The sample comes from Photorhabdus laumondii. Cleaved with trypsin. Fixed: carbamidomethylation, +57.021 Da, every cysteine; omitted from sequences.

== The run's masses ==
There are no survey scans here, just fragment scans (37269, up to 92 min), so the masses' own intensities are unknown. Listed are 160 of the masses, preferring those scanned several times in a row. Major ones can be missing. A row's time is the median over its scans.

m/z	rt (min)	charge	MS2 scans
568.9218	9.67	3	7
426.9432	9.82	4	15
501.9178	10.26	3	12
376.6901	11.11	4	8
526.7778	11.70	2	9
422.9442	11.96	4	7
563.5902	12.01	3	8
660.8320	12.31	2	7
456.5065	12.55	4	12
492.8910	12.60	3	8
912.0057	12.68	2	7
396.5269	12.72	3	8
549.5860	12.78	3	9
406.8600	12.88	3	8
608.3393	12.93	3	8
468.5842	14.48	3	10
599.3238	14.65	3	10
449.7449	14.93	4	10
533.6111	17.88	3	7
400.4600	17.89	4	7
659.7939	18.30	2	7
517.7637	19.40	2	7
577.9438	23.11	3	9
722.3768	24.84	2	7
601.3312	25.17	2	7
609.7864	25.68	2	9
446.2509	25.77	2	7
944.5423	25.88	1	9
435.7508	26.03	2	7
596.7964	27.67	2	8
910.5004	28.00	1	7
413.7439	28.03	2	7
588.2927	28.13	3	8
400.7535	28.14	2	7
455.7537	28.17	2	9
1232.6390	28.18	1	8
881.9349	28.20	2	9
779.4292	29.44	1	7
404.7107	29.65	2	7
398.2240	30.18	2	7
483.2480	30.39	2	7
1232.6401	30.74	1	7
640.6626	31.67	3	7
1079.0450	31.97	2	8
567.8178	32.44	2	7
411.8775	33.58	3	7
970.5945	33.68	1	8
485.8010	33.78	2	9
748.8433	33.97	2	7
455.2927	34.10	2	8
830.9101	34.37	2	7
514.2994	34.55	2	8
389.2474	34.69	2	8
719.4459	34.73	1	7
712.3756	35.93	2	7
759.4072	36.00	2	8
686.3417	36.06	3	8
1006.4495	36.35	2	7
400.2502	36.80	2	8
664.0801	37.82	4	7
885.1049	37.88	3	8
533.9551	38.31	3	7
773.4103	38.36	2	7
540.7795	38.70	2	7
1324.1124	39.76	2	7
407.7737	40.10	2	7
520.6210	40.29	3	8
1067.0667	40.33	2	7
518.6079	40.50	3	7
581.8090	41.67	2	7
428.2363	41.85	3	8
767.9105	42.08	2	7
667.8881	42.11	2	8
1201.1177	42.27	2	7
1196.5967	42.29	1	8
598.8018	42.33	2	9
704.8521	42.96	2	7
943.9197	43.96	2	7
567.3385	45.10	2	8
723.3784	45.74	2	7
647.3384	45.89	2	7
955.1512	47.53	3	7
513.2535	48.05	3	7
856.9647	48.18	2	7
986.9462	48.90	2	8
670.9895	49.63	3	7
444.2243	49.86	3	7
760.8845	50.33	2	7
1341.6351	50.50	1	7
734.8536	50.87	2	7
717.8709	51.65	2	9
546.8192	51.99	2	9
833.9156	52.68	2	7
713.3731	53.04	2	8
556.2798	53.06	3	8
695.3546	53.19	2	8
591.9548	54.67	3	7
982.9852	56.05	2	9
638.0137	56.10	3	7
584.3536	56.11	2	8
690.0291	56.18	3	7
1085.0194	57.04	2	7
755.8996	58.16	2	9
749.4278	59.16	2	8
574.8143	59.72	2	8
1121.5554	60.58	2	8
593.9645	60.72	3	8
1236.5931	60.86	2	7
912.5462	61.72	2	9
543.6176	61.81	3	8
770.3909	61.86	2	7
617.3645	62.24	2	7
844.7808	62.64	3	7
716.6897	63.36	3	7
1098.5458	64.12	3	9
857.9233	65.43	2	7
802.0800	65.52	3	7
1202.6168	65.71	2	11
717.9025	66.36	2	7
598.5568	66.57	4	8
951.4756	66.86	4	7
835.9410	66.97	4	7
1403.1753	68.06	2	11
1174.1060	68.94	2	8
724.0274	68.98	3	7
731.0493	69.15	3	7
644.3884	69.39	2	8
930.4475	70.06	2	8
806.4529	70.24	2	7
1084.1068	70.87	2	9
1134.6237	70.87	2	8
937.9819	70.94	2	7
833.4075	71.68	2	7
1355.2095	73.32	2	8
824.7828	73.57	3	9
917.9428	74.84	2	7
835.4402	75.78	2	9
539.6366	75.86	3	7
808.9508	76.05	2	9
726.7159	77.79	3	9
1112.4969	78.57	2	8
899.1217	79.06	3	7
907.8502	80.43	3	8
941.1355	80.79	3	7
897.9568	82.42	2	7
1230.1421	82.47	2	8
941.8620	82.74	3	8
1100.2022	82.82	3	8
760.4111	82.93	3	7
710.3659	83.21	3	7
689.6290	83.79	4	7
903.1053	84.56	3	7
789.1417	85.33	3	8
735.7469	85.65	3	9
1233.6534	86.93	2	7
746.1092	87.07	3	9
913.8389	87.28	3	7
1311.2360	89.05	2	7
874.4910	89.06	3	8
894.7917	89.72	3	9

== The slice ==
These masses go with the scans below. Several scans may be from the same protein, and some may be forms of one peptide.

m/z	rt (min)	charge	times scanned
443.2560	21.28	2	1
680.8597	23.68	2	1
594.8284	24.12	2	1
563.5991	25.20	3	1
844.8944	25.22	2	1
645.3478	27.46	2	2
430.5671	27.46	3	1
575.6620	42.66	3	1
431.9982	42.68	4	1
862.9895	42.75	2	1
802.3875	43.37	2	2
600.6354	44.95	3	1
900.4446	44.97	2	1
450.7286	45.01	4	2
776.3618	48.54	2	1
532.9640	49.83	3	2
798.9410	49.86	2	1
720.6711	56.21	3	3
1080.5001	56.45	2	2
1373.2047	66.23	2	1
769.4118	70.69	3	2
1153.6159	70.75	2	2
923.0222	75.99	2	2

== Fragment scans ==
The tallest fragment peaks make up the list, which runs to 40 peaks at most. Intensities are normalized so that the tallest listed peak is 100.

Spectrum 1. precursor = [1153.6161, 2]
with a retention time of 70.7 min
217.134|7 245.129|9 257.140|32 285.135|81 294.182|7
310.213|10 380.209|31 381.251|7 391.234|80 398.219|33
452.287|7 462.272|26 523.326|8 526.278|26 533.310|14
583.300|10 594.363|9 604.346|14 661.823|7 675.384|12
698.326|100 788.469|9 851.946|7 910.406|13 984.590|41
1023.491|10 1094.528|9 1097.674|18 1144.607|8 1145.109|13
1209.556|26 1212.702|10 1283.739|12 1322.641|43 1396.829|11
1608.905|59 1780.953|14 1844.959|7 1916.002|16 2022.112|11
Peaks accounted for:
| m/z | ion |
|---|---|
| 698.326 | b6 |
| 285.135 | b2 |
| 391.234 | y3 |
| 1608.905 | y16 |
| 1322.641 | b12 |
| 984.590 | y10 |
| 398.219 | b3 |
| 257.140 | a2 |
| 380.209 | b3-H2O |
| 462.272 | y4 |
| 1209.556 | b11 |
| 526.278 | b4 |
| 1097.674 | y11 |
| 1916.002 | b19 |
| 604.346 | y6 |
| 1780.953 | y18 |
| 533.310 | y5 |
| 910.406 | b8 |
| 1145.109 | precursor-NH3²⁺ |
| 675.384 | y7 |
| 1283.739 | y13 |
| 2022.112 | y20 |
| 1396.829 | y14 |
| 1023.491 | b9 |
| 1212.702 | y12 |
| 583.300 | b5 |
| 310.213 | int. IPV |
| 245.129 | int. PF |
| 1094.528 | b10 |
| 788.469 | y8 |
| 523.326 | int. PVLAAA |
| 1144.607 | precursor-H2O²⁺ |
| 294.182 | y2 |
| 217.134 | int. PF-CO |
| 1844.959 | b18 |
| 661.823 | b12²⁺ |
| 851.946 | b16²⁺ |
| 452.287 | int. PVLAA |
| 381.251 | int. PVLA |
Candidates, best first:
1. HFIQGDPDLADIPVLAAAAPFK - 99%
Protein: 2',3'-cyclic-nucleotide 2'-phosphodiesterase/3'-nucleotidase (GPY51_09565, A0A6L9JI84)

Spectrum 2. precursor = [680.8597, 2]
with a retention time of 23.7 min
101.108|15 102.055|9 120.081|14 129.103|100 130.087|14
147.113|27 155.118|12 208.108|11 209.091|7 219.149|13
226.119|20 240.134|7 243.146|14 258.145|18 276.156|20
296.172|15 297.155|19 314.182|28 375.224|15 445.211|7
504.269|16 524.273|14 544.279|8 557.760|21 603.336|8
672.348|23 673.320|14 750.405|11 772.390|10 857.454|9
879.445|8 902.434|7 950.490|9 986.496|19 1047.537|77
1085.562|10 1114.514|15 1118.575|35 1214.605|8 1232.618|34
Peaks accounted for:
| m/z | ion |
|---|---|
| 129.103 | y1-H2O |
| 1047.537 | y9 |
| 1118.575 | y10 |
| 1232.618 | y11 |
| 314.182 | b3 |
| 147.113 | y1 |
| 672.348 | precursor-NH3²⁺ |
| 276.156 | y2 |
| 226.119 | b2-NH3 |
| 986.496 | b9 |
| 297.155 | b3-NH3 |
| 258.145 | y2-H2O |
| 504.269 | y4 |
| 101.108 | a1 |
| 296.172 | b3-H2O |
| 375.224 | y3 |
| 243.146 | b2 |
| 120.081 | imm. F |
| 673.320 | int. PAEFVE |
| 130.087 | y1-NH3 |
| 524.273 | y9²⁺ |
| 750.405 | y6 |
| 1085.562 | b10 |
| 950.490 | y8 |
| 102.055 | imm. E |
| 857.454 | b8 |
| 1214.605 | b11 |
| 603.336 | y5 |
| 544.279 | int. PAEFV |
| 879.445 | y7 |
| 445.211 | int. PAEF |
| 240.134 | int. APA |
Candidates, best first:
1. KNAPAEFVEVEK - 99%
Protein: 2',3'-cyclic-nucleotide 2'-phosphodiesterase/3'-nucleotidase (GPY51_09565, A0A6L9JI84)

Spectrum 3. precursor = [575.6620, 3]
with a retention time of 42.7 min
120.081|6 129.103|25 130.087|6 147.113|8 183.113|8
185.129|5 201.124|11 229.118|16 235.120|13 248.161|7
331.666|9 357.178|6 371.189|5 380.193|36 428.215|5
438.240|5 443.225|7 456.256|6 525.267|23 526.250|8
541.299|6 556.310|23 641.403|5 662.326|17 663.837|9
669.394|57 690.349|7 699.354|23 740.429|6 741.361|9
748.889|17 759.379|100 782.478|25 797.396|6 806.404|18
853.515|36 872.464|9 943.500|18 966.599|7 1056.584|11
Peaks accounted for:
| m/z | ion |
|---|---|
| 759.379 | y7 |
| 669.394 | b7 |
| 380.193 | y7²⁺ |
| 853.515 | b9 |
| 129.103 | y1-H2O |
| 782.478 | b8 |
| 525.267 | y5 |
| 556.310 | b6 |
| 943.500 | y9 |
| 662.326 | y6 |
| 229.118 | int. DL |
| 235.120 | int. PH |
| 1056.584 | y10 |
| 201.124 | int. DL-CO |
| 331.666 | y6²⁺ |
| 872.464 | y8 |
| 147.113 | y1 |
| 183.113 | b2-NH3 |
| 526.250 | int. PHSGF |
| 443.225 | b5 |
| 966.599 | b10 |
| 357.178 | int. GADL |
| 120.081 | b3-H2O²⁺ |
| 130.087 | y1-NH3 |
| 641.403 | a7 |
| 371.189 | y7-H2O²⁺ |
| 185.129 | int. IA |
| 438.240 | y4 |
Candidates, best first:
1. KAGADLIIAIPHSGFSK - 99%
Protein: 2',3'-cyclic-nucleotide 2'-phosphodiesterase/3'-nucleotidase (GPY51_09565, A0A6L9JI84)

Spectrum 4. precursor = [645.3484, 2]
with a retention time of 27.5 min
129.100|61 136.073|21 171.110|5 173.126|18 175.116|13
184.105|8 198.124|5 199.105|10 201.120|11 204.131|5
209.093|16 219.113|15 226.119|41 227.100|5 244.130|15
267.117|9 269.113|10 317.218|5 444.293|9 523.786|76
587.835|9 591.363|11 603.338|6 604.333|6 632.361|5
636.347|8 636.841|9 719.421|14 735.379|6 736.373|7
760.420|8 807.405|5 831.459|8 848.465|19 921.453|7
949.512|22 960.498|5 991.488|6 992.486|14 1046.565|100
Peaks accounted for:
| m/z | ion |
|---|---|
| 1046.565 | y9 |
| 523.786 | y9²⁺ |
| 226.119 | b2-H2O |
| 949.512 | y8 |
| 848.465 | y7 |
| 244.130 | b2 |
| 719.421 | y6 |
| 591.363 | y5 |
| 199.105 | int. PT |
| 636.841 | precursor-H2O²⁺+i |
| 444.293 | y4 |
| 587.835 | y10²⁺ |
| 636.347 | precursor-H2O²⁺ |
| 171.110 | int. GL |
Candidates, best first:
1. DKPTEQFGLVR - 99%
Protein: 2',3'-cyclic-nucleotide 2'-phosphodiesterase/3'-nucleotidase (GPY51_09565, A0A6L9JI84)

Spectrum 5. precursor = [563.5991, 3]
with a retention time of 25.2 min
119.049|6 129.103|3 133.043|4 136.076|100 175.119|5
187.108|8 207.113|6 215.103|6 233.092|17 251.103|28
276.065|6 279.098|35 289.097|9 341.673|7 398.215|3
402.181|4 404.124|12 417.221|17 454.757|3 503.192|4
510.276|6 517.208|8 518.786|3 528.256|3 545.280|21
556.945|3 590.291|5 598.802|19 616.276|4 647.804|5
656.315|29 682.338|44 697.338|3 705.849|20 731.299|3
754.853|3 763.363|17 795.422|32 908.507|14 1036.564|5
Peaks accounted for:
| m/z | ion |
|---|---|
| 136.076 | imm. Y |
| 682.338 | y6 |
| 279.098 | b2 |
| 795.422 | y7 |
| 656.315 | y11²⁺ |
| 251.103 | a2 |
| 545.280 | y5 |
| 705.849 | y12²⁺ |
| 598.802 | y10²⁺ |
| 763.363 | y13²⁺ |
| 417.221 | y4 |
| 908.507 | y8 |
| 404.124 | int. DCQ |
| 289.097 | int. CQ |
| 187.108 | int. DV-CO |
| 517.208 | int. DCQI |
| 341.673 | y6²⁺ |
| 510.276 | y9-NH3²⁺ |
| 276.065 | int. DC |
| 215.103 | int. DV |
| 1036.564 | y9 |
| 175.119 | y1 |
| 590.291 | y10-NH3²⁺ |
| 647.804 | y11-NH3²⁺ |
| 402.181 | int. CQI |
| 133.043 | imm. C(cam) |
| 503.192 | int. VDCQ |
| 754.853 | y13-NH3²⁺ |
| 454.757 | y8²⁺ |
| 398.215 | y7²⁺ |
| 697.338 | y12-NH3²⁺ |
| 518.786 | y9²⁺ |
| 528.256 | y5-NH3 |
Candidates, best first:
1. YDVDCQIIHQGANR - 99%
Protein: 2',3'-cyclic-nucleotide 2'-phosphodiesterase/3'-nucleotidase (GPY51_09565, A0A6L9JI84)

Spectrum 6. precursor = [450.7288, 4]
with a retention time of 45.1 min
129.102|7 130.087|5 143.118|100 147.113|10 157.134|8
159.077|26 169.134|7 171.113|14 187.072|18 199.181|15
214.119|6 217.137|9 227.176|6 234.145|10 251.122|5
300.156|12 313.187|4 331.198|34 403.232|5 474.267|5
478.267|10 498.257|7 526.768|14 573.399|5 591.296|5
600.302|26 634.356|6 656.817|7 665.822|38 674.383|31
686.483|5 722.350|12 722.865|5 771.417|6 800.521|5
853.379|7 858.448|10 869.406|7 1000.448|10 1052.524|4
Peaks accounted for:
| m/z | ion |
|---|---|
| 143.118 | a2 |
| 665.822 | y12²⁺ |
| 331.198 | y3 |
| 600.302 | y11²⁺ |
| 159.077 | int. DA-CO |
| 187.072 | int. DA |
| 526.768 | y10²⁺ |
| 171.113 | b2 |
| 300.156 | int. IDA |
| 234.145 | y2 |
| 478.267 | y4 |
| 858.448 | y8 |
| 147.113 | y1 |
| 129.102 | y1-H2O |
| 498.257 | y9²⁺ |
| 656.817 | y12-H2O²⁺ |
| 634.356 | y6 |
| 771.417 | y7 |
| 130.087 | y1-NH3 |
| 591.296 | y11-H2O²⁺ |
| 313.187 | y3-H2O |
| 1052.524 | y10 |
Candidates, best first:
1. GIDAIMFGHSHGVFPSK - 99%
Protein: 2',3'-cyclic-nucleotide 2'-phosphodiesterase/3'-nucleotidase (GPY51_09565, A0A6L9JI84)

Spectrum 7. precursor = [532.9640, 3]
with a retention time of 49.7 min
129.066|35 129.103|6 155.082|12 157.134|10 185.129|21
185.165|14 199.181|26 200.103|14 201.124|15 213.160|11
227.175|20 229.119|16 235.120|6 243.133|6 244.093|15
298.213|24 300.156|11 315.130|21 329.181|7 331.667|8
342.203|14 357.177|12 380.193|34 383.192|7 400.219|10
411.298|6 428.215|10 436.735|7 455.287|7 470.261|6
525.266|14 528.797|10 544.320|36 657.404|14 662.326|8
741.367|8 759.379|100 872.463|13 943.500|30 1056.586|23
Relative to scan 3, the neutral mass is about 128.09 Da lighter. Shared peaks include scan 3's y5, y6, y6²⁺, y7, y7²⁺, y8, y9 and y10. Shifted by that mass: that scan's b5 to 315.130 (b4 here), b6 to 428.215 (b5 here).
Peaks accounted for:
| m/z | ion |
|---|---|
| 759.379 | y7 |
| 129.066 | b2 |
| 380.193 | y7²⁺ |
| 943.500 | y9 |
| 199.181 | int. LI-CO |
| 298.213 | int. IIA |
| 1056.586 | y10 |
| 315.130 | b4 |
| 185.129 | int. IA |
| 227.175 | int. LI |
| 229.119 | int. DL |
| 201.124 | int. DL-CO |
| 244.093 | int. GAD |
| 525.266 | y5 |
| 200.103 | b3 |
| 342.203 | int. DLI |
| 872.463 | y8 |
| 357.177 | int. GADL |
| 300.156 | int. ADL |
| 400.219 | a5 |
| 428.215 | b5 |
| 157.134 | int. IA-CO |
| 528.797 | y10²⁺ |
| 331.667 | y6²⁺ |
| 662.326 | y6 |
| 741.367 | y7-H2O |
| 436.735 | y8²⁺ |
| 455.287 | int. DLII |
| 235.120 | int. PH |
| 411.298 | int. LIIA |
| 129.103 | y1-H2O |
Candidates, best first:
1. AGADLIIAIPHSGFSK - 99%
Protein: 2',3'-cyclic-nucleotide 2'-phosphodiesterase/3'-nucleotidase (GPY51_09565, A0A6L9JI84)

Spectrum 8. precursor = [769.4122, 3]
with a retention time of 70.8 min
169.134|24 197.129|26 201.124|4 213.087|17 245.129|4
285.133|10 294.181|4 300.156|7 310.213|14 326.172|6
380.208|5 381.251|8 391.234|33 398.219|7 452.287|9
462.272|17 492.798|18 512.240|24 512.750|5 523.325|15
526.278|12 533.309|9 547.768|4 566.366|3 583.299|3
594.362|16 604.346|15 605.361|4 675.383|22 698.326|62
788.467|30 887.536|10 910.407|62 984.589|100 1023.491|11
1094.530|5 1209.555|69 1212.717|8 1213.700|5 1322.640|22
The same neutral mass as scan 1, in a different charge state and at about the same time. Recurring here: scan 1's y2, y3, y4, y5, y6, y7, y8 and y10.
Peaks accounted for:
| m/z | ion |
|---|---|
| 984.589 | y10 |
| 1209.555 | b11 |
| 910.407 | b8 |
| 698.326 | b6 |
| 391.234 | y3 |
| 788.467 | y8 |
| 197.129 | int. PV |
| 512.240 | int. PDLAD |
| 169.134 | int. PV-CO |
| 1322.640 | b12 |
| 675.383 | y7 |
| 492.798 | y10²⁺ |
| 462.272 | y4 |
| 213.087 | int. DP |
| 523.325 | int. PVLAAA |
| 604.346 | y6 |
| 310.213 | int. IPV |
| 526.278 | b4 |
| 1023.491 | b9 |
| 887.536 | y9 |
| 285.133 | b2 |
| 452.287 | int. PVLAA |
| 533.309 | y5 |
| 381.251 | int. PVLA |
| 300.156 | int. DLA |
| 398.219 | b3 |
| 326.172 | int. PDL |
| 1094.530 | b10 |
| 380.208 | b3-H2O |
| 294.181 | y2 |
| 547.768 | b10²⁺ |
| 245.129 | int. PF |
| 583.299 | b5 |
Candidates, best first:
1. HFIQGDPDLADIPVLAAAAPFK - 99%
Protein: 2',3'-cyclic-nucleotide 2'-phosphodiesterase/3'-nucleotidase (GPY51_09565, A0A6L9JI84)

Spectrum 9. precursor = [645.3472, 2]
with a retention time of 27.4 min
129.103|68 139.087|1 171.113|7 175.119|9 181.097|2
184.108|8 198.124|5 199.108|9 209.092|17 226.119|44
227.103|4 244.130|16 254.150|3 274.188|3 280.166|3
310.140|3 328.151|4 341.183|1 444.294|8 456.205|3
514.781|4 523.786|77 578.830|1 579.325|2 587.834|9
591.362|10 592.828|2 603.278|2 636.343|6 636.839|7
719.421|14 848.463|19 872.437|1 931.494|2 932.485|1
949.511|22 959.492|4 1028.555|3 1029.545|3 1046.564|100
Same precursor as scan 4 and at about the same time. The peaks in common include that scan's y4, y5, y6, y7, y8, y9, y9²⁺ and y10²⁺.
Peaks accounted for:
| m/z | ion |
|---|---|
| 1046.564 | y9 |
| 523.786 | y9²⁺ |
| 226.119 | b2-H2O |
| 949.511 | y8 |
| 848.463 | y7 |
| 244.130 | b2 |
| 719.421 | y6 |
| 591.362 | y5 |
| 175.119 | y1 |
| 587.834 | y10²⁺ |
| 199.108 | int. PT |
| 444.294 | y4 |
| 171.113 | int. GL |
| 636.839 | precursor-NH3²⁺ |
| 636.343 | precursor-H2O²⁺ |
| 514.781 | y9-H2O²⁺ |
| 227.103 | b2-NH3 |
| 328.151 | int. PTE |
| 310.140 | int. PTE-H2O |
| 1028.555 | y9-H2O |
| 1029.545 | y9-NH3 |
| 456.205 | int. PTEQ |
| 274.188 | y2 |
| 181.097 | int. PT-H2O |
| 579.325 | y10-NH3²⁺ |
| 603.278 | int. PTEQF |
| 931.494 | y8-H2O |
| 932.485 | y8-NH3 |
| 341.183 | b3 |
| 578.830 | y10-H2O²⁺ |
Candidates, best first:
1. DKPTEQFGLVR - 99%
Protein: 2',3'-cyclic-nucleotide 2'-phosphodiesterase/3'-nucleotidase (GPY51_09565, A0A6L9JI84)

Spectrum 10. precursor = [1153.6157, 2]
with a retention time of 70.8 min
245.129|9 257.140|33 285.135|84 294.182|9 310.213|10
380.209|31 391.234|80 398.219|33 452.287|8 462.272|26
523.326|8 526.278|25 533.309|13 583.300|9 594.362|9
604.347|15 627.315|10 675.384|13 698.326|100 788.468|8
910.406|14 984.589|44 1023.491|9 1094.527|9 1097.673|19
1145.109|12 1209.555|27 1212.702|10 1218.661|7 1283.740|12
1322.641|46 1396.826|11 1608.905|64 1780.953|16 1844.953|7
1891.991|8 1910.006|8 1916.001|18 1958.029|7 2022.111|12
Same precursor as scan 1 and at about the same time. The peaks in common include scan 1's y10, y11, y12, y13, y14, y16, y18 and y20.
Peaks accounted for:
| m/z | ion |
|---|---|
| 698.326 | b6 |
| 285.135 | b2 |
| 391.234 | y3 |
| 1608.905 | y16 |
| 1322.641 | b12 |
| 984.589 | y10 |
| 257.140 | a2 |
| 398.219 | b3 |
| 380.209 | b3-H2O |
| 1209.555 | b11 |
| 462.272 | y4 |
| 526.278 | b4 |
| 1097.673 | y11 |
| 1916.001 | b19 |
| 1780.953 | y18 |
| 604.347 | y6 |
| 910.406 | b8 |
| 533.309 | y5 |
| 675.384 | y7 |
| 2022.111 | y20 |
| 1145.109 | precursor-NH3²⁺ |
| 1283.740 | y13 |
| 1396.826 | y14 |
| 310.213 | int. IPV |
| 1212.702 | y12 |
| 245.129 | int. PF |
| 294.182 | y2 |
| 1094.527 | b10 |
| 583.300 | b5 |
| 1023.491 | b9 |
| 788.468 | y8 |
| 452.287 | int. PVLAA |
| 523.326 | int. PVLAAA |
| 1891.991 | y19-NH3 |
| 1844.953 | b18 |
Candidates, best first:
1. HFIQGDPDLADIPVLAAAAPFK - 99%
Protein: 2',3'-cyclic-nucleotide 2'-phosphodiesterase/3'-nucleotidase (GPY51_09565, A0A6L9JI84)

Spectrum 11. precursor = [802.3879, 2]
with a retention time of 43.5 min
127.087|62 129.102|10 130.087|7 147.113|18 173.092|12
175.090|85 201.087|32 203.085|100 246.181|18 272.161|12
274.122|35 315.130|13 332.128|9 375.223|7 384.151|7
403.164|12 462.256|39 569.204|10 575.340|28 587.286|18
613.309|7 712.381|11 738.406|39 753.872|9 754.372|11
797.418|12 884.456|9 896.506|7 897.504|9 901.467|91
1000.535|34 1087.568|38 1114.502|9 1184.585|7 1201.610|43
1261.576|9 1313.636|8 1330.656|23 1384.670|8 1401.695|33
Peaks accounted for:
| m/z | ion |
|---|---|
| 203.085 | b2 |
| 901.467 | y7 |
| 175.090 | a2 |
| 1201.610 | y10 |
| 738.406 | y6 |
| 462.256 | y4 |
| 1087.568 | y9 |
| 274.122 | b3 |
| 1000.535 | y8 |
| 1401.695 | y12 |
| 201.087 | int. AE |
| 575.340 | y5 |
| 1330.656 | y11 |
| 246.181 | y2 |
| 147.113 | y1 |
| 315.130 | int. AEN |
| 403.164 | b4 |
| 173.092 | int. AE-CO |
| 129.102 | y1-H2O |
| 332.128 | int. MAE |
| 1384.670 | y12-NH3 |
| 1313.636 | y11-NH3 |
| 1184.585 | y10-NH3 |
| 375.223 | y3 |
| 130.087 | y1-NH3 |
Candidates, best first:
1. AMAENSVYYLSEVK - 99%
Protein: 2',3'-cyclic-nucleotide 2'-phosphodiesterase/3'-nucleotidase (GPY51_09565, A0A6L9JI84)

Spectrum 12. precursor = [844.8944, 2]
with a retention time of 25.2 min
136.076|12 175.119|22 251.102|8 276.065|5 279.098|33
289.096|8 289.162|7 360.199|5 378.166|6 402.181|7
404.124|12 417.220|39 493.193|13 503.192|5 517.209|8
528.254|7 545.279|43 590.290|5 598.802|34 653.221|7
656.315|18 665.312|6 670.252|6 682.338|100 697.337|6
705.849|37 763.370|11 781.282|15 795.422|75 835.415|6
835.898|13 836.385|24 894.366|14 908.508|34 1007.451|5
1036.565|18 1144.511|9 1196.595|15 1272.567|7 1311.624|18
Same neutral mass as scan 5, at another charge and at about the same time. Recurring here: scan 5's y6, y7, y8, y9, y10²⁺, y11²⁺, y12²⁺ and y13²⁺.
Peaks accounted for:
| m/z | ion |
|---|---|
| 682.338 | y6 |
| 795.422 | y7 |
| 545.279 | y5 |
| 417.220 | y4 |
| 705.849 | y12²⁺ |
| 598.802 | y10²⁺ |
| 908.508 | y8 |
| 279.098 | b2 |
| 836.385 | precursor-NH3²⁺ |
| 175.119 | y1 |
| 1311.624 | y11 |
| 1036.565 | y9 |
| 656.315 | y11²⁺ |
| 1196.595 | y10 |
| 781.282 | b6 |
| 894.366 | b7 |
| 493.193 | b4 |
| 136.076 | imm. Y |
| 404.124 | int. DCQ |
| 763.370 | y13²⁺ |
| 1144.511 | b9 |
| 289.096 | int. CQ |
| 517.209 | int. DCQI |
| 251.102 | a2 |
| 1272.567 | b10 |
| 289.162 | y2 |
| 653.221 | b5 |
| 402.181 | int. CQI |
| 528.254 | y5-NH3 |
| 697.337 | y12-NH3²⁺ |
| 378.166 | b3 |
| 503.192 | int. VDCQ |
| 590.290 | y10-NH3²⁺ |
| 276.065 | int. DC |
| 1007.451 | b8 |
| 360.199 | y3 |
Candidates, best first:
1. YDVDCQIIHQGANR - 99%
Protein: 2',3'-cyclic-nucleotide 2'-phosphodiesterase/3'-nucleotidase (GPY51_09565, A0A6L9JI84)

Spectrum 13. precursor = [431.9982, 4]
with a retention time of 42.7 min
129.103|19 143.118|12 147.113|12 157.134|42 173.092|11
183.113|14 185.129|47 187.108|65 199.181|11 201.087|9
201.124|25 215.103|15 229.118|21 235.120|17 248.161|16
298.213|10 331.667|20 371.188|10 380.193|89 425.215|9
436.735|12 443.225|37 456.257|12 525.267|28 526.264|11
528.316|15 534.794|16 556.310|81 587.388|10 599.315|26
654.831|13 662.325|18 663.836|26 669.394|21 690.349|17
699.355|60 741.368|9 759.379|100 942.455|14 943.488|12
The same neutral mass as scan 3, in a different charge state and at about the same time. The peaks in common include that scan's b6, b7, y1, y5, y6, y6²⁺, y7 and y7²⁺.
Peaks accounted for:
| m/z | ion |
|---|---|
| 759.379 | y7 |
| 380.193 | y7²⁺ |
| 556.310 | b6 |
| 185.129 | int. IA |
| 157.134 | int. IA-CO |
| 443.225 | b5 |
| 525.267 | y5 |
| 201.124 | int. DL-CO |
| 229.118 | int. DL |
| 669.394 | b7 |
| 331.667 | y6²⁺ |
| 129.103 | y1-H2O |
| 662.325 | y6 |
| 235.120 | int. PH |
| 528.316 | a6 |
| 183.113 | b2-NH3 |
| 436.735 | y8²⁺ |
| 147.113 | y1 |
| 526.264 | y5+i |
| 371.188 | y7-H2O²⁺ |
| 298.213 | int. IIA |
| 741.368 | y7-H2O |
| 425.215 | b5-H2O |
Candidates, best first:
1. KAGADLIIAIPHSGFSK - 99%
Protein: 2',3'-cyclic-nucleotide 2'-phosphodiesterase/3'-nucleotidase (GPY51_09565, A0A6L9JI84)

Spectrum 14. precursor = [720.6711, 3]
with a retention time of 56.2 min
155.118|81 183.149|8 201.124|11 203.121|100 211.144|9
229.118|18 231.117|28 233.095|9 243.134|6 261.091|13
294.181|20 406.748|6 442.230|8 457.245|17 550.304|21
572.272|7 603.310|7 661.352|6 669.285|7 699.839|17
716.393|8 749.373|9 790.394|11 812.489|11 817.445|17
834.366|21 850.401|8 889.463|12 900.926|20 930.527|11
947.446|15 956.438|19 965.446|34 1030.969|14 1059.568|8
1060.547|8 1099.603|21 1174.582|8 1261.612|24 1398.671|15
Peaks accounted for:
| m/z | ion |
|---|---|
| 203.121 | a2 |
| 965.446 | y16²⁺ |
| 231.117 | b2 |
| 1261.612 | y10 |
| 834.366 | y6 |
| 294.181 | y2 |
| 900.926 | y15²⁺ |
| 956.438 | y16-H2O²⁺ |
| 229.118 | int. ID |
| 699.839 | y11²⁺ |
| 457.245 | y3 |
| 947.446 | y7 |
| 1398.671 | y11 |
| 1030.969 | y17²⁺ |
| 261.091 | int. ME |
| 201.124 | int. ID-CO |
| 749.373 | y12²⁺ |
| 233.095 | int. ME-CO |
| 1174.582 | y9 |
| 850.401 | y14²⁺ |
| 572.272 | y4 |
Candidates, best first:
1. VMETSDVHSNLIDFDYFK - 99%
Protein: 2',3'-cyclic-nucleotide 2'-phosphodiesterase/3'-nucleotidase (GPY51_09565, A0A6L9JI84)

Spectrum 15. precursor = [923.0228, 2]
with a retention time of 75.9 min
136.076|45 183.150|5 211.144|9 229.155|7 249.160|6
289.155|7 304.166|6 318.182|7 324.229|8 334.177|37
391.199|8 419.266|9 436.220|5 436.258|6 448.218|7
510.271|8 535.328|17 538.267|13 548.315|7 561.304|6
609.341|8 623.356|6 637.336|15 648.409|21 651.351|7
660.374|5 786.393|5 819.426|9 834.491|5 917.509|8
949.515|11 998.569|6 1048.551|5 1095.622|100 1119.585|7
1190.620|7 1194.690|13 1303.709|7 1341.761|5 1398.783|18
Peaks accounted for:
| m/z | ion |
|---|---|
| 1095.622 | y9 |
| 136.076 | imm. Y |
| 334.177 | b3 |
| 648.409 | int. PPQIVI |
| 1398.783 | y12 |
| 535.328 | int. PPQIV |
| 1194.690 | y10 |
| 391.199 | int. GYIG |
| 448.218 | y3 |
| 318.182 | int. IGF |
| 548.315 | y9²⁺ |
| 651.351 | b6 |
| 561.304 | y4 |
| 998.569 | y8 |
| 436.258 | int. PPQI |
| 623.356 | a6 |
| 304.166 | int. GFV |
| 660.374 | y5 |
| 1341.761 | y11 |
Candidates, best first:
1. IGYIGFVPPQIVIWDK - 99%
Protein: 2',3'-cyclic-nucleotide 2'-phosphodiesterase/3'-nucleotidase (GPY51_09565, A0A6L9JI84)

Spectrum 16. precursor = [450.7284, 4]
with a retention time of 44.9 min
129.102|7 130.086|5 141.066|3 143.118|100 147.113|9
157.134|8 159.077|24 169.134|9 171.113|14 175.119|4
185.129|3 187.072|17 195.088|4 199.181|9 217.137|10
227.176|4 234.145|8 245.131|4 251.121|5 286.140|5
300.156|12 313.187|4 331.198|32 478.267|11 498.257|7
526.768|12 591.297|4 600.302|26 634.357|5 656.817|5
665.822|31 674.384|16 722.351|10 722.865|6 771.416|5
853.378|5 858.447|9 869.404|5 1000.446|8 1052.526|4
Same precursor as scan 6 and at about the same time. Shared peaks include that scan's y6, y7, y8, y9²⁺, y10, y10²⁺, y11²⁺ and y12²⁺.
Peaks accounted for:
| m/z | ion |
|---|---|
| 143.118 | a2 |
| 331.198 | y3 |
| 665.822 | y12²⁺ |
| 600.302 | y11²⁺ |
| 159.077 | int. DA-CO |
| 187.072 | int. DA |
| 171.113 | b2 |
| 526.768 | y10²⁺ |
| 300.156 | int. IDA |
| 478.267 | y4 |
| 217.137 | int. IM-CO |
| 147.113 | y1 |
| 858.447 | y8 |
| 157.134 | int. AI-CO |
| 234.145 | y2 |
| 129.102 | y1-H2O |
| 498.257 | y9²⁺ |
| 634.357 | y6 |
| 771.416 | y7 |
| 656.817 | y12-H2O²⁺ |
| 286.140 | b3 |
| 130.086 | y1-NH3 |
| 313.187 | y3-H2O |
| 591.297 | y11-H2O²⁺ |
| 195.088 | int. GH |
| 245.131 | int. IM |
| 1052.526 | y10 |
| 185.129 | int. AI |
Candidates, best first:
1. GIDAIMFGHSHGVFPSK - 99%
Protein: 2',3'-cyclic-nucleotide 2'-phosphodiesterase/3'-nucleotidase (GPY51_09565, A0A6L9JI84)

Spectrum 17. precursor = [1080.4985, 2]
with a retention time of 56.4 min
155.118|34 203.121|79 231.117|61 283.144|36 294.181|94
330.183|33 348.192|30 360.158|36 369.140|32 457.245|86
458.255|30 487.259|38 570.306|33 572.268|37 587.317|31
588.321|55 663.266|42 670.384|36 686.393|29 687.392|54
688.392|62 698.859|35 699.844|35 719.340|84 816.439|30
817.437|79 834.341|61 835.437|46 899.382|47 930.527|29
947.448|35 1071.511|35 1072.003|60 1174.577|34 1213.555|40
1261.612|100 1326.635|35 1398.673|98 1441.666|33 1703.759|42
Same neutral mass as scan 14, at another charge and at about the same time. The peaks in common include that scan's y2, y3, y4, y7, y9, y10, y11 and y11²⁺.
Peaks accounted for:
| m/z | ion |
|---|---|
| 1261.612 | y10 |
| 1398.673 | y11 |
| 294.181 | y2 |
| 457.245 | y3 |
| 719.340 | y5 |
| 203.121 | a2 |
| 231.117 | b2 |
| 663.266 | b6 |
| 1703.759 | b15 |
| 1213.555 | b11 |
| 572.268 | y4 |
| 360.158 | b3 |
| 699.844 | y11²⁺ |
| 947.448 | y7 |
| 1326.635 | b12 |
| 1174.577 | y9 |
| 1441.666 | b13 |
| 458.255 | y3+i |
Candidates, best first:
1. VMETSDVHSNLIDFDYFK - 99%
Protein: 2',3'-cyclic-nucleotide 2'-phosphodiesterase/3'-nucleotidase (GPY51_09565, A0A6L9JI84)

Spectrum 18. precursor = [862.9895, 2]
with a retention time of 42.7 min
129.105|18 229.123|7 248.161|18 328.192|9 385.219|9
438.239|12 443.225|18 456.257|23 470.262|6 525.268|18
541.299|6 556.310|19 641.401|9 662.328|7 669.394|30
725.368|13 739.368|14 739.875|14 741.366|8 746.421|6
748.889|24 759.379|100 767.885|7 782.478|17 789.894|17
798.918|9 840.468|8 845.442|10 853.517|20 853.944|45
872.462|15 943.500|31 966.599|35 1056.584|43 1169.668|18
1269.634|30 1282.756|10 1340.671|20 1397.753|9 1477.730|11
The same neutral mass as scan 3, at another charge and at about the same time. Recurring here: that scan's b10, y4, y5, y6, y7, y8, y9 and y10.
Peaks accounted for:
| m/z | ion |
|---|---|
| 759.379 | y7 |
| 1056.584 | y10 |
| 966.599 | b10 |
| 943.500 | y9 |
| 669.394 | b7 |
| 853.517 | b9 |
| 556.310 | b6 |
| 443.225 | b5 |
| 129.105 | y1-H2O |
| 1169.668 | y11 |
| 525.268 | y5 |
| 782.478 | b8 |
| 872.462 | y8 |
| 438.239 | y4 |
| 1282.756 | y12 |
| 641.401 | a7 |
| 741.366 | y7-H2O |
| 229.123 | int. DL |
| 662.328 | y6 |
| 746.421 | b15²⁺ |
Candidates, best first:
1. KAGADLIIAIPHSGFSK - 99%
Protein: 2',3'-cyclic-nucleotide 2'-phosphodiesterase/3'-nucleotidase (GPY51_09565, A0A6L9JI84)

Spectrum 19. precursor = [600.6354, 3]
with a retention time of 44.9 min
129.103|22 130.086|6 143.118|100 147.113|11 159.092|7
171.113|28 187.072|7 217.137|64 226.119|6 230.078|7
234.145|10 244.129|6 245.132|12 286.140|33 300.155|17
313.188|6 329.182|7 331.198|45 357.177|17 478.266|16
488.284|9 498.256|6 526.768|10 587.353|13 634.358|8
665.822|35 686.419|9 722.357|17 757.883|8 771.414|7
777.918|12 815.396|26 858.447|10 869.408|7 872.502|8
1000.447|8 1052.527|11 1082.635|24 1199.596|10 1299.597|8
Same neutral mass as scan 16, in a different charge state and at about the same time. Recurring here: that scan's y4, y6, y7, y8, y9²⁺, y10, y10²⁺ and y12²⁺.
Peaks accounted for:
| m/z | ion |
|---|---|
| 143.118 | a2 |
| 217.137 | int. IM-CO |
| 331.198 | y3 |
| 665.822 | y12²⁺ |
| 286.140 | b3 |
| 171.113 | b2 |
| 815.396 | y15²⁺ |
| 129.103 | y1-H2O |
| 300.155 | int. IDA |
| 357.177 | b4 |
| 722.357 | y13²⁺ |
| 478.266 | y4 |
| 245.132 | int. IM |
| 147.113 | y1 |
| 1052.527 | y10 |
| 858.447 | y8 |
| 526.768 | y10²⁺ |
| 234.145 | y2 |
| 1199.596 | y11 |
| 634.358 | y6 |
| 757.883 | y14²⁺ |
| 771.414 | y7 |
| 187.072 | int. DA |
| 329.182 | a4 |
| 313.188 | y3-H2O |
| 498.256 | y9²⁺ |
| 130.086 | y1-NH3 |
Candidates, best first:
1. GIDAIMFGHSHGVFPSK - 99%
Protein: 2',3'-cyclic-nucleotide 2'-phosphodiesterase/3'-nucleotidase (GPY51_09565, A0A6L9JI84)

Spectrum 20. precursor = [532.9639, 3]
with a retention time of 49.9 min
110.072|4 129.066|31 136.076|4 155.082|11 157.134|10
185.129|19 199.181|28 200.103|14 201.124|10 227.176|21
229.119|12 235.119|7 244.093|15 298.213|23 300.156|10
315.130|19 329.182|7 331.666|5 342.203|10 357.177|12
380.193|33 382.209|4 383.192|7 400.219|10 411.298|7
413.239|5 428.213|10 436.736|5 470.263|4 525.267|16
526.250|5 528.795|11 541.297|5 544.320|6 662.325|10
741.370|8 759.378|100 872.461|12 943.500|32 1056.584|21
Same precursor as scan 7 and at about the same time. Shared peaks include that scan's y6²⁺, y7, y7²⁺, y8, y8²⁺, y9, y10 and y10²⁺.
Peaks accounted for:
| m/z | ion |
|---|---|
| 759.378 | y7 |
| 380.193 | y7²⁺ |
| 943.500 | y9 |
| 129.066 | b2 |
| 199.181 | int. LI-CO |
| 298.213 | int. IIA |
| 227.176 | int. LI |
| 1056.584 | y10 |
| 315.130 | b4 |
| 185.129 | int. IA |
| 525.267 | y5 |
| 244.093 | int. GAD |
| 200.103 | b3 |
| 229.119 | int. DL |
| 872.461 | y8 |
| 357.177 | int. GADL |
| 528.795 | y10²⁺ |
| 400.219 | a5 |
| 428.213 | b5 |
| 662.325 | y6 |
| 157.134 | int. IA-CO |
| 342.203 | int. DLI |
| 300.156 | int. ADL |
| 201.124 | int. DL-CO |
| 741.370 | y7-H2O |
| 235.119 | int. PH |
| 411.298 | int. LIIA |
| 436.736 | y8²⁺ |
| 541.297 | b6 |
| 413.239 | int. ADLI |
| 331.666 | y6²⁺ |
| 110.072 | imm. H |
Candidates, best first:
1. AGADLIIAIPHSGFSK - 99%
Protein: 2',3'-cyclic-nucleotide 2'-phosphodiesterase/3'-nucleotidase (GPY51_09565, A0A6L9JI84)

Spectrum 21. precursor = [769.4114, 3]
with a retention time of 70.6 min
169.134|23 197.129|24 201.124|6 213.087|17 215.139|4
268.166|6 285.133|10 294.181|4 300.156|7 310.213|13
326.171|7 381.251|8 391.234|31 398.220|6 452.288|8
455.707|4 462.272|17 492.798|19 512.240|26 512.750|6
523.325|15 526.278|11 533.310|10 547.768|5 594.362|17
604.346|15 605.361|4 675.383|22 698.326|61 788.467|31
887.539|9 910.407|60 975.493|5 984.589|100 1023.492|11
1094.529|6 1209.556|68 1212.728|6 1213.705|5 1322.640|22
The same precursor as scan 8 and at about the same time. Recurring here: scan 8's y4, y5, y6, y7, y8, y9, y10 and y10²⁺.
Peaks accounted for:
| m/z | ion |
|---|---|
| 984.589 | y10 |
| 1209.556 | b11 |
| 698.326 | b6 |
| 910.407 | b8 |
| 788.467 | y8 |
| 391.234 | y3 |
| 512.240 | int. PDLAD |
| 197.129 | int. PV |
| 169.134 | int. PV-CO |
| 675.383 | y7 |
| 1322.640 | b12 |
| 492.798 | y10²⁺ |
| 462.272 | y4 |
| 213.087 | int. DP |
| 604.346 | y6 |
| 523.325 | int. PVLAAA |
| 310.213 | int. IPV |
| 1023.492 | b9 |
| 526.278 | b4 |
| 285.133 | b2 |
| 533.310 | y5 |
| 887.539 | y9 |
| 452.288 | int. PVLAA |
| 381.251 | int. PVLA |
| 300.156 | int. DLA |
| 326.171 | int. PDL |
| 398.220 | b3 |
| 1094.529 | b10 |
| 547.768 | b10²⁺ |
| 294.181 | y2 |
| 455.707 | b8²⁺ |
Candidates, best first:
1. HFIQGDPDLADIPVLAAAAPFK - 99%
Protein: 2',3'-cyclic-nucleotide 2'-phosphodiesterase/3'-nucleotidase (GPY51_09565, A0A6L9JI84)

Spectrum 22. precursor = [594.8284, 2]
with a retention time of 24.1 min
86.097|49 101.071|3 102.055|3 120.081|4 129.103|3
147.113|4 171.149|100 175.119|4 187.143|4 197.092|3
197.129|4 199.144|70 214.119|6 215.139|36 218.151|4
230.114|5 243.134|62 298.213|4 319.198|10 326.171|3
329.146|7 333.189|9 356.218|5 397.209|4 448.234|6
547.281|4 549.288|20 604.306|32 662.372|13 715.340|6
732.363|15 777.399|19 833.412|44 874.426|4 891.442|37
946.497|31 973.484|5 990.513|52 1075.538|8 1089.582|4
Peaks accounted for:
| m/z | ion |
|---|---|
| 171.149 | a2 |
| 199.144 | b2 |
| 990.513 | y9 |
| 86.097 | imm. L/I |
| 891.442 | y8 |
| 215.139 | int. IT |
| 549.288 | y5 |
| 777.399 | y7 |
| 662.372 | y6 |
| 319.198 | y3 |
| 329.146 | int. VND |
| 214.119 | int. VN |
| 973.484 | y9-NH3 |
| 147.113 | y1 |
| 197.129 | int. IT-H2O |
| 1089.582 | y10 |
| 187.143 | int. IT-CO |
| 218.151 | y2 |
| 298.213 | b3 |
| 102.055 | imm. E |
| 129.103 | y1-H2O |
Candidates, best first:
1. VVVNDITETAK - 99%
Protein: 2',3'-cyclic-nucleotide 2'-phosphodiesterase/3'-nucleotidase (GPY51_09565, A0A6L9JI84)

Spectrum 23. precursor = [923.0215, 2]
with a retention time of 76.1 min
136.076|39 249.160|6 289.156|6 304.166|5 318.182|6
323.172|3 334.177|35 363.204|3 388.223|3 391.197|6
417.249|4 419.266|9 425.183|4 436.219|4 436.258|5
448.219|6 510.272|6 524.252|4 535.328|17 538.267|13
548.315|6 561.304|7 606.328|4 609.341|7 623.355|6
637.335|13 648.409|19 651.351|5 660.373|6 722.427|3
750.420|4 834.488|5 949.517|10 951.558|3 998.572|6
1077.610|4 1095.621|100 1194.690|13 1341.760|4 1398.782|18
The same precursor as scan 15 and at about the same time. The peaks in common include that scan's y4, y5, y8, y9, y9²⁺, y10, y11 and y12.
Peaks accounted for:
| m/z | ion |
|---|---|
| 1095.621 | y9 |
| 136.076 | imm. Y |
| 334.177 | b3 |
| 648.409 | int. PPQIVI |
| 1398.782 | y12 |
| 535.328 | int. PPQIV |
| 1194.690 | y10 |
| 561.304 | y4 |
| 391.197 | int. GYIG |
| 548.315 | y9²⁺ |
| 318.182 | int. IGF |
| 660.373 | y5 |
| 998.572 | y8 |
| 448.219 | y3 |
| 623.355 | a6 |
| 651.351 | b6 |
| 436.258 | int. PPQI |
| 304.166 | int. GFV |
| 1341.760 | y11 |
| 417.249 | int. IGFV |
| 750.420 | b7 |
| 1077.610 | y9-H2O |
| 323.172 | int. PPQ |
| 722.427 | a7 |
Candidates, best first:
1. IGYIGFVPPQIVIWDK - 99%
Protein: 2',3'-cyclic-nucleotide 2'-phosphodiesterase/3'-nucleotidase (GPY51_09565, A0A6L9JI84)

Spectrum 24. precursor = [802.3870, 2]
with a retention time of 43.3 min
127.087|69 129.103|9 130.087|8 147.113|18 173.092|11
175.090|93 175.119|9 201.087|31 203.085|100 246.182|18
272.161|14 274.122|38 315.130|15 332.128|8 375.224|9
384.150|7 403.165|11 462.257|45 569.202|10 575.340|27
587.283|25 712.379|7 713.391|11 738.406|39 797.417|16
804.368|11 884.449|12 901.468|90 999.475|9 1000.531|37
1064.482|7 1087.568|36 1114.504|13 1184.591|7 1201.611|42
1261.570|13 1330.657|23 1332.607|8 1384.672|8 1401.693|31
Same precursor as scan 11 and at about the same time. The peaks in common include scan 11's y5, y6, y7, y8, y9, y10, y11 and y12.
Peaks accounted for:
| m/z | ion |
|---|---|
| 203.085 | b2 |
| 175.090 | a2 |
| 901.468 | y7 |
| 462.257 | y4 |
| 1201.611 | y10 |
| 738.406 | y6 |
| 274.122 | b3 |
| 1000.531 | y8 |
| 1087.568 | y9 |
| 1401.693 | y12 |
| 201.087 | int. AE |
| 575.340 | y5 |
| 1330.657 | y11 |
| 246.182 | y2 |
| 147.113 | y1 |
| 315.130 | int. AEN |
| 884.449 | y7-NH3 |
| 173.092 | int. AE-CO |
| 403.165 | b4 |
| 375.224 | y3 |
| 129.103 | y1-H2O |
| 332.128 | int. MAE |
| 130.087 | y1-NH3 |
| 1384.672 | y12-NH3 |
| 1184.591 | y10-NH3 |
Candidates, best first:
1. AMAENSVYYLSEVK - 99%
Protein: 2',3'-cyclic-nucleotide 2'-phosphodiesterase/3'-nucleotidase (GPY51_09565, A0A6L9JI84)

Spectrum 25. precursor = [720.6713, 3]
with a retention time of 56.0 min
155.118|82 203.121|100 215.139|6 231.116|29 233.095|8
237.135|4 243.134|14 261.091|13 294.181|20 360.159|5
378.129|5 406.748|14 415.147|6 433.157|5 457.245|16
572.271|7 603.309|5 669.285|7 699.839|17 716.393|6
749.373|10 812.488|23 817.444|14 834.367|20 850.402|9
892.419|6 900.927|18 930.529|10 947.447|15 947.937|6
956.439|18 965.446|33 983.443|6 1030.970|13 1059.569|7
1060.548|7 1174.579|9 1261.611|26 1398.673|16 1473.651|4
The same precursor as scan 14 and at about the same time. Shared peaks include that scan's y10, y11, y11²⁺, y12²⁺, y14²⁺, y15²⁺, y16²⁺ and y17²⁺.
Peaks accounted for:
| m/z | ion |
|---|---|
| 203.121 | a2 |
| 965.446 | y16²⁺ |
| 231.116 | b2 |
| 1261.611 | y10 |
| 834.367 | y6 |
| 294.181 | y2 |
| 956.439 | y16-H2O²⁺ |
| 900.927 | y15²⁺ |
| 699.839 | y11²⁺ |
| 457.245 | y3 |
| 1398.673 | y11 |
| 947.447 | y7 |
| 1030.970 | y17²⁺ |
| 261.091 | int. ME |
| 749.373 | y12²⁺ |
| 850.402 | y14²⁺ |
| 1174.579 | y9 |
| 233.095 | int. ME-CO |
| 572.271 | y4 |
| 892.419 | y15-NH3²⁺ |
| 378.129 | int. DFD |
| 433.157 | int. ETSD |
| 360.159 | b3 |
| 237.135 | int. VH |
Candidates, best first:
1. VMETSDVHSNLIDFDYFK - 99%
Protein: 2',3'-cyclic-nucleotide 2'-phosphodiesterase/3'-nucleotidase (GPY51_09565, A0A6L9JI84)

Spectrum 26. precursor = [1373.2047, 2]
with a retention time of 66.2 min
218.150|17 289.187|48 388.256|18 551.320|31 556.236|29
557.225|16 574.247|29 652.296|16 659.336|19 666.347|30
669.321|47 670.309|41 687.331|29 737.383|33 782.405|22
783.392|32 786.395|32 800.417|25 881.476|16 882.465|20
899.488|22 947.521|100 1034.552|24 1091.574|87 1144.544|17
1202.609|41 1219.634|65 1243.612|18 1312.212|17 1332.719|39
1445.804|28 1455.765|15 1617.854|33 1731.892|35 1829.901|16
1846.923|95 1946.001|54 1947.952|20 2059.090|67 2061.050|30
Peaks accounted for:
| m/z | ion |
|---|---|
| 947.521 | y9 |
| 1846.923 | y18 |
| 1091.574 | y11 |
| 2059.090 | y20 |
| 1219.634 | y12 |
| 1946.001 | y19 |
| 289.187 | y3 |
| 669.321 | b7-H2O |
| 1202.609 | y12-NH3 |
| 670.309 | b7-NH3 |
| 1332.719 | y13 |
| 1731.892 | y17 |
| 1617.854 | y16 |
| 737.383 | y7 |
| 783.392 | b8-NH3 |
| 551.320 | y5 |
| 666.347 | y6 |
| 687.331 | b7 |
| 574.247 | b6 |
| 556.236 | b6-H2O |
| 1445.804 | y14 |
| 800.417 | b8 |
| 1034.552 | y10 |
| 899.488 | b9 |
| 782.405 | b8-H2O |
| 882.465 | b9-NH3 |
| 659.336 | a7 |
| 388.256 | y4 |
| 218.150 | y2 |
| 881.476 | b9-H2O |
| 557.225 | b6-NH3 |
| 1829.901 | y18-NH3 |
Candidates, best first:
1. AEASNTILVDNGDLIQGSPLADYVAAK - 99%
Protein: 2',3'-cyclic-nucleotide 2'-phosphodiesterase/3'-nucleotidase (GPY51_09565, A0A6L9JI84)

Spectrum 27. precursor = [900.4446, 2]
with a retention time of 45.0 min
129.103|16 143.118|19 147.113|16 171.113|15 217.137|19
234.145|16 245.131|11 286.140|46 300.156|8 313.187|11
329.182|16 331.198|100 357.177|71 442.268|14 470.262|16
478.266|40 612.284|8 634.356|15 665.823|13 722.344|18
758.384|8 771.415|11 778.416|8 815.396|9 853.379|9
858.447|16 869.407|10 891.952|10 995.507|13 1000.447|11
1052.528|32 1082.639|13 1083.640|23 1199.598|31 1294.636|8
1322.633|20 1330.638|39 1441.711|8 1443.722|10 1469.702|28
The same neutral mass as scan 19, at another charge and at about the same time. Shared peaks include that scan's y4, y6, y7, y8, y10, y11, y12²⁺ and y15²⁺.
Peaks accounted for:
| m/z | ion |
|---|---|
| 331.198 | y3 |
| 357.177 | b4 |
| 286.140 | b3 |
| 478.266 | y4 |
| 1330.638 | y12 |
| 1052.528 | y10 |
| 1199.598 | y11 |
| 1469.702 | b14 |
| 1322.633 | b13 |
| 217.137 | int. IM-CO |
| 143.118 | a2 |
| 147.113 | y1 |
| 470.262 | b5 |
| 234.145 | y2 |
| 858.447 | y8 |
| 329.182 | a4 |
| 129.103 | y1-H2O |
| 634.356 | y6 |
| 171.113 | b2 |
| 442.268 | a5 |
| 995.507 | y9 |
| 665.823 | y12²⁺ |
| 771.415 | y7 |
| 245.131 | int. IM |
| 313.187 | y3-H2O |
| 1443.722 | y13 |
| 815.396 | y15²⁺ |
| 300.156 | int. IDA |
| 1294.636 | a13 |
| 612.284 | b12²⁺ |
| 1441.711 | a14 |
Candidates, best first:
1. GIDAIMFGHSHGVFPSK - 90%
Protein: 2',3'-cyclic-nucleotide 2'-phosphodiesterase/3'-nucleotidase (GPY51_09565, A0A6L9JI84)

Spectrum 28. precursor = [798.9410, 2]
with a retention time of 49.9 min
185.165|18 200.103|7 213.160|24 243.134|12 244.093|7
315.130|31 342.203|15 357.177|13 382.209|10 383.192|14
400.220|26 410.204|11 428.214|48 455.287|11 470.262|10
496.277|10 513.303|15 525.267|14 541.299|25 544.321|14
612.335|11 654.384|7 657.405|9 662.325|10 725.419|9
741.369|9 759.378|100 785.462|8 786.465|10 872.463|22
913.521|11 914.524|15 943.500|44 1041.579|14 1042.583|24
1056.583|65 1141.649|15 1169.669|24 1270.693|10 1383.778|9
The same neutral mass as scan 20, in a different charge state and at about the same time. Recurring here: that scan's b5, b6, y5, y6, y7, y8, y9 and y10.
Peaks accounted for:
| m/z | ion |
|---|---|
| 759.378 | y7 |
| 1056.583 | y10 |
| 428.214 | b5 |
| 943.500 | y9 |
| 315.130 | b4 |
| 400.220 | a5 |
| 541.299 | b6 |
| 1169.669 | y11 |
| 872.463 | y8 |
| 342.203 | int. DLI |
| 513.303 | a6 |
| 525.267 | y5 |
| 357.177 | int. GADL |
| 410.204 | b5-H2O |
| 662.325 | y6 |
| 725.419 | b8 |
| 741.369 | y7-H2O |
| 654.384 | b7 |
| 244.093 | int. GAD |
| 200.103 | b3 |
Candidates, best first:
1. AGADLIIAIPHSGFSK - 99%
Protein: 2',3'-cyclic-nucleotide 2'-phosphodiesterase/3'-nucleotidase (GPY51_09565, A0A6L9JI84)
Likely co-fragmented peptide: LVLEVQQQLGGGVVR, 2+, precursor 797.97. Ions: b2 213.160, b4 455.287, y6 544.321, y7 657.405, y8 785.462, y9 913.521, y10 1041.579

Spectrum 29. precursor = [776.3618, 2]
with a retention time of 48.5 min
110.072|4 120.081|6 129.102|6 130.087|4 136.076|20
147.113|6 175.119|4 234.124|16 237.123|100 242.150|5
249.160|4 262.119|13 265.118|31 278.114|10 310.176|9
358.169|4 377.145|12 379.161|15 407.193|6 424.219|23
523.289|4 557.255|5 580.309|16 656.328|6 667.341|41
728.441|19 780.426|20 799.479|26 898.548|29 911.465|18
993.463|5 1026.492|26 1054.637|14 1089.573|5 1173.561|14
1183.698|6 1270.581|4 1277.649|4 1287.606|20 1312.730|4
Peaks accounted for:
| m/z | ion |
|---|---|
| 237.123 | a2 |
| 667.341 | y6 |
| 265.118 | b2 |
| 1026.492 | y9 |
| 424.219 | y3 |
| 1287.606 | y11 |
| 136.076 | imm. Y |
| 780.426 | y7 |
| 911.465 | y8 |
| 234.124 | int. NF-CO |
| 580.309 | y5 |
| 379.161 | b3 |
| 1173.561 | y10 |
| 262.119 | int. NF |
| 377.145 | int. NFD |
| 278.114 | int. YN |
| 310.176 | y2 |
| 147.113 | y1 |
| 407.193 | y3-NH3 |
| 120.081 | imm. F |
| 129.102 | y1-H2O |
| 523.289 | y4 |
| 1270.581 | y11-NH3 |
| 358.169 | int. SGVN |
| 130.087 | y1-NH3 |
Candidates, best first:
1. TYNFDMISGVNYK - 99%
Protein: 2',3'-cyclic-nucleotide 2'-phosphodiesterase/3'-nucleotidase (GPY51_09565, A0A6L9JI84)

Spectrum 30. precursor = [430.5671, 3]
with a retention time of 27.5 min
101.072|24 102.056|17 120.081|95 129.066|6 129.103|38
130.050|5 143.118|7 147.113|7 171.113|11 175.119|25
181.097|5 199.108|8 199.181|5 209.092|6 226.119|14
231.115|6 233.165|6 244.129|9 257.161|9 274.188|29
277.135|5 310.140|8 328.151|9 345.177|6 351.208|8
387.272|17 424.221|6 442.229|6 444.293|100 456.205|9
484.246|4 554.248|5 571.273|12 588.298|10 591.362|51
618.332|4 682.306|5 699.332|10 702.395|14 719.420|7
The same neutral mass as scan 9, at another charge and at about the same time. The peaks in common include that scan's b2, y1, y2, y4, y5 and y6.
Peaks accounted for:
| m/z | ion |
|---|---|
| 444.293 | y4 |
| 120.081 | imm. F |
| 591.362 | y5 |
| 274.188 | y2 |
| 175.119 | y1 |
| 101.072 | imm. Q |
| 102.056 | imm. E |
| 387.272 | y3 |
| 226.119 | b2-H2O |
| 702.395 | y6-NH3 |
| 571.273 | b5 |
| 171.113 | int. GL |
| 699.332 | b6 |
| 328.151 | int. PTE |
| 456.205 | int. PTEQ |
| 257.161 | y2-NH3 |
| 244.129 | b2 |
| 310.140 | int. PTE-H2O |
| 199.108 | int. PT |
| 143.118 | int. GL-CO |
| 719.420 | y6 |
| 424.221 | b4-H2O |
| 442.229 | b4 |
| 682.306 | b6-NH3 |
| 277.135 | b5-H2O²⁺ |
| 181.097 | int. PT-H2O |
| 554.248 | b5-NH3 |
Candidates, best first:
1. DKPTEQFGLVR - 98%
Protein: 2',3'-cyclic-nucleotide 2'-phosphodiesterase/3'-nucleotidase (GPY51_09565, A0A6L9JI84)

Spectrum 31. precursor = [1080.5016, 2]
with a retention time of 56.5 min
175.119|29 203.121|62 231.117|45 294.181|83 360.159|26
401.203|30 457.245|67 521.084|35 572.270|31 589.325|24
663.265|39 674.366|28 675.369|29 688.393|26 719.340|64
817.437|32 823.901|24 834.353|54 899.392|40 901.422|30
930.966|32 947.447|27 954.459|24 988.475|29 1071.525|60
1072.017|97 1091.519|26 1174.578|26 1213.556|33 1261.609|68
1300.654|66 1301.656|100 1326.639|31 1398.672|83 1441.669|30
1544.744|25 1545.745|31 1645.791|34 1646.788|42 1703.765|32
The same neutral mass as scan 14, at another charge and at about the same time. Recurring here: scan 14's b2, y2, y3, y4, y7, y9, y10 and y11.
Peaks accounted for:
| m/z | ion |
|---|---|
| 294.181 | y2 |
| 1398.672 | y11 |
| 1261.609 | y10 |
| 457.245 | y3 |
| 719.340 | y5 |
| 203.121 | a2 |
| 231.117 | b2 |
| 899.392 | b8 |
| 663.265 | b6 |
| 1213.556 | b11 |
| 1703.765 | b15 |
| 1326.639 | b12 |
| 572.270 | y4 |
| 1441.669 | b13 |
| 947.447 | y7 |
| 360.159 | b3 |
| 1174.578 | y9 |
Candidates, best first:
1. VMETSDVHSNLIDFDYFK - 99%
Protein: 2',3'-cyclic-nucleotide 2'-phosphodiesterase/3'-nucleotidase (GPY51_09565, A0A6L9JI84)

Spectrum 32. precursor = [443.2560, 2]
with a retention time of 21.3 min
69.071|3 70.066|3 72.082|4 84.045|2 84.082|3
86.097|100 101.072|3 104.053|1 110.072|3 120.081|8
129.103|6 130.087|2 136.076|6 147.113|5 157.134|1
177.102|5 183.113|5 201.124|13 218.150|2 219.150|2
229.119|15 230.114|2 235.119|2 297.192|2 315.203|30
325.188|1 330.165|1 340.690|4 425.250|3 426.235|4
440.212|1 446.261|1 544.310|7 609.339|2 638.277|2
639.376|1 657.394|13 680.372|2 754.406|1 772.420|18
Peaks accounted for:
| m/z | ion |
|---|---|
| 86.097 | imm. L/I |
| 315.203 | y3 |
| 772.420 | y7 |
| 229.119 | b2 |
| 657.394 | y6 |
| 201.124 | a2 |
| 544.310 | y5 |
| 129.103 | y1-H2O |
| 147.113 | y1 |
| 426.235 | y4-NH3 |
| 70.066 | imm. P |
| 84.082 | imm. K-NH3 |
| 101.072 | imm. Q |
| 425.250 | y4-H2O |
| 230.114 | int. TQ |
| 130.087 | y1-NH3 |
| 218.150 | y2 |
| 84.045 | imm. Q-NH3 |
| 297.192 | y3-H2O |
| 754.406 | y7-H2O |
| 330.165 | int. DLT |
Candidates, best first:
1. IDLTQPAK - 99%
Protein: 2',3'-cyclic-nucleotide 2'-phosphodiesterase/3'-nucleotidase (GPY51_09565, A0A6L9JI84)

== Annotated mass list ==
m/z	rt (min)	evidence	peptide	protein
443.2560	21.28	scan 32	IDLTQPAK	2',3'-cyclic-nucleotide 2'-phosphodiesterase/3'-nucleotidase (A0A6L9JI84)
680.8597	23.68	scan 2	KNAPAEFVEVEK	2',3'-cyclic-nucleotide 2'-phosphodiesterase/3'-nucleotidase (A0A6L9JI84)
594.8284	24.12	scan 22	VVVNDITETAK	2',3'-cyclic-nucleotide 2'-phosphodiesterase/3'-nucleotidase (A0A6L9JI84)
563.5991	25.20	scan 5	YDVDCQIIHQGANR	2',3'-cyclic-nucleotide 2'-phosphodiesterase/3'-nucleotidase (A0A6L9JI84)
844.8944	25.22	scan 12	YDVDCQIIHQGANR	2',3'-cyclic-nucleotide 2'-phosphodiesterase/3'-nucleotidase (A0A6L9JI84)
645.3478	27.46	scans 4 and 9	DKPTEQFGLVR	2',3'-cyclic-nucleotide 2'-phosphodiesterase/3'-nucleotidase (A0A6L9JI84)
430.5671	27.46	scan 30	DKPTEQFGLVR	2',3'-cyclic-nucleotide 2'-phosphodiesterase/3'-nucleotidase (A0A6L9JI84)
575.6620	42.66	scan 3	KAGADLIIAIPHSGFSK	2',3'-cyclic-nucleotide 2'-phosphodiesterase/3'-nucleotidase (A0A6L9JI84)
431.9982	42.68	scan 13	KAGADLIIAIPHSGFSK	2',3'-cyclic-nucleotide 2'-phosphodiesterase/3'-nucleotidase (A0A6L9JI84)
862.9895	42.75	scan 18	KAGADLIIAIPHSGFSK	2',3'-cyclic-nucleotide 2'-phosphodiesterase/3'-nucleotidase (A0A6L9JI84)
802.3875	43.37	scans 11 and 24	AMAENSVYYLSEVK	2',3'-cyclic-nucleotide 2'-phosphodiesterase/3'-nucleotidase (A0A6L9JI84)
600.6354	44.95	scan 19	GIDAIMFGHSHGVFPSK	2',3'-cyclic-nucleotide 2'-phosphodiesterase/3'-nucleotidase (A0A6L9JI84)
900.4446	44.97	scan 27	GIDAIMFGHSHGVFPSK	2',3'-cyclic-nucleotide 2'-phosphodiesterase/3'-nucleotidase (A0A6L9JI84)
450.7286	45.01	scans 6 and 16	GIDAIMFGHSHGVFPSK	2',3'-cyclic-nucleotide 2'-phosphodiesterase/3'-nucleotidase (A0A6L9JI84)
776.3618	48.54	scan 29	TYNFDMISGVNYK	2',3'-cyclic-nucleotide 2'-phosphodiesterase/3'-nucleotidase (A0A6L9JI84)
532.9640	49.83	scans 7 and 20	AGADLIIAIPHSGFSK	2',3'-cyclic-nucleotide 2'-phosphodiesterase/3'-nucleotidase (A0A6L9JI84)
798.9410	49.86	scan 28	AGADLIIAIPHSGFSK	2',3'-cyclic-nucleotide 2'-phosphodiesterase/3'-nucleotidase (A0A6L9JI84)
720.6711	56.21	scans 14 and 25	VMETSDVHSNLIDFDYFK	2',3'-cyclic-nucleotide 2'-phosphodiesterase/3'-nucleotidase (A0A6L9JI84)
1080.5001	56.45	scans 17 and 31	VMETSDVHSNLIDFDYFK	2',3'-cyclic-nucleotide 2'-phosphodiesterase/3'-nucleotidase (A0A6L9JI84)
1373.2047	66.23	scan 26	AEASNTILVDNGDLIQGSPLADYVAAK	2',3'-cyclic-nucleotide 2'-phosphodiesterase/3'-nucleotidase (A0A6L9JI84)
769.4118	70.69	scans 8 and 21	HFIQGDPDLADIPVLAAAAPFK	2',3'-cyclic-nucleotide 2'-phosphodiesterase/3'-nucleotidase (A0A6L9JI84)
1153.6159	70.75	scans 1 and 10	HFIQGDPDLADIPVLAAAAPFK	2',3'-cyclic-nucleotide 2'-phosphodiesterase/3'-nucleotidase (A0A6L9JI84)
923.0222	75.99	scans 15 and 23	IGYIGFVPPQIVIWDK	2',3'-cyclic-nucleotide 2'-phosphodiesterase/3'-nucleotidase (A0A6L9JI84)

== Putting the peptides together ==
- Scans 1, 2, 3, 4, 5, 6, 7, 8, 9, 10, 11, 12, 13, 14, 15, 16, 17, 18, 19, 20, 21, 22, 23, 24, 25, 26, 27, 28, 29, 30, 31 and 32: 14 peptides of 2',3'-cyclic-nucleotide 2'-phosphodiesterase/3'-nucleotidase (GPY51_09565, A0A6L9JI84). These scans cover residues 28-56, 66-92, 176-191, 198-208, 216-232, 237-267, 391-412, 417-428 and 488-522 of its 651 residues.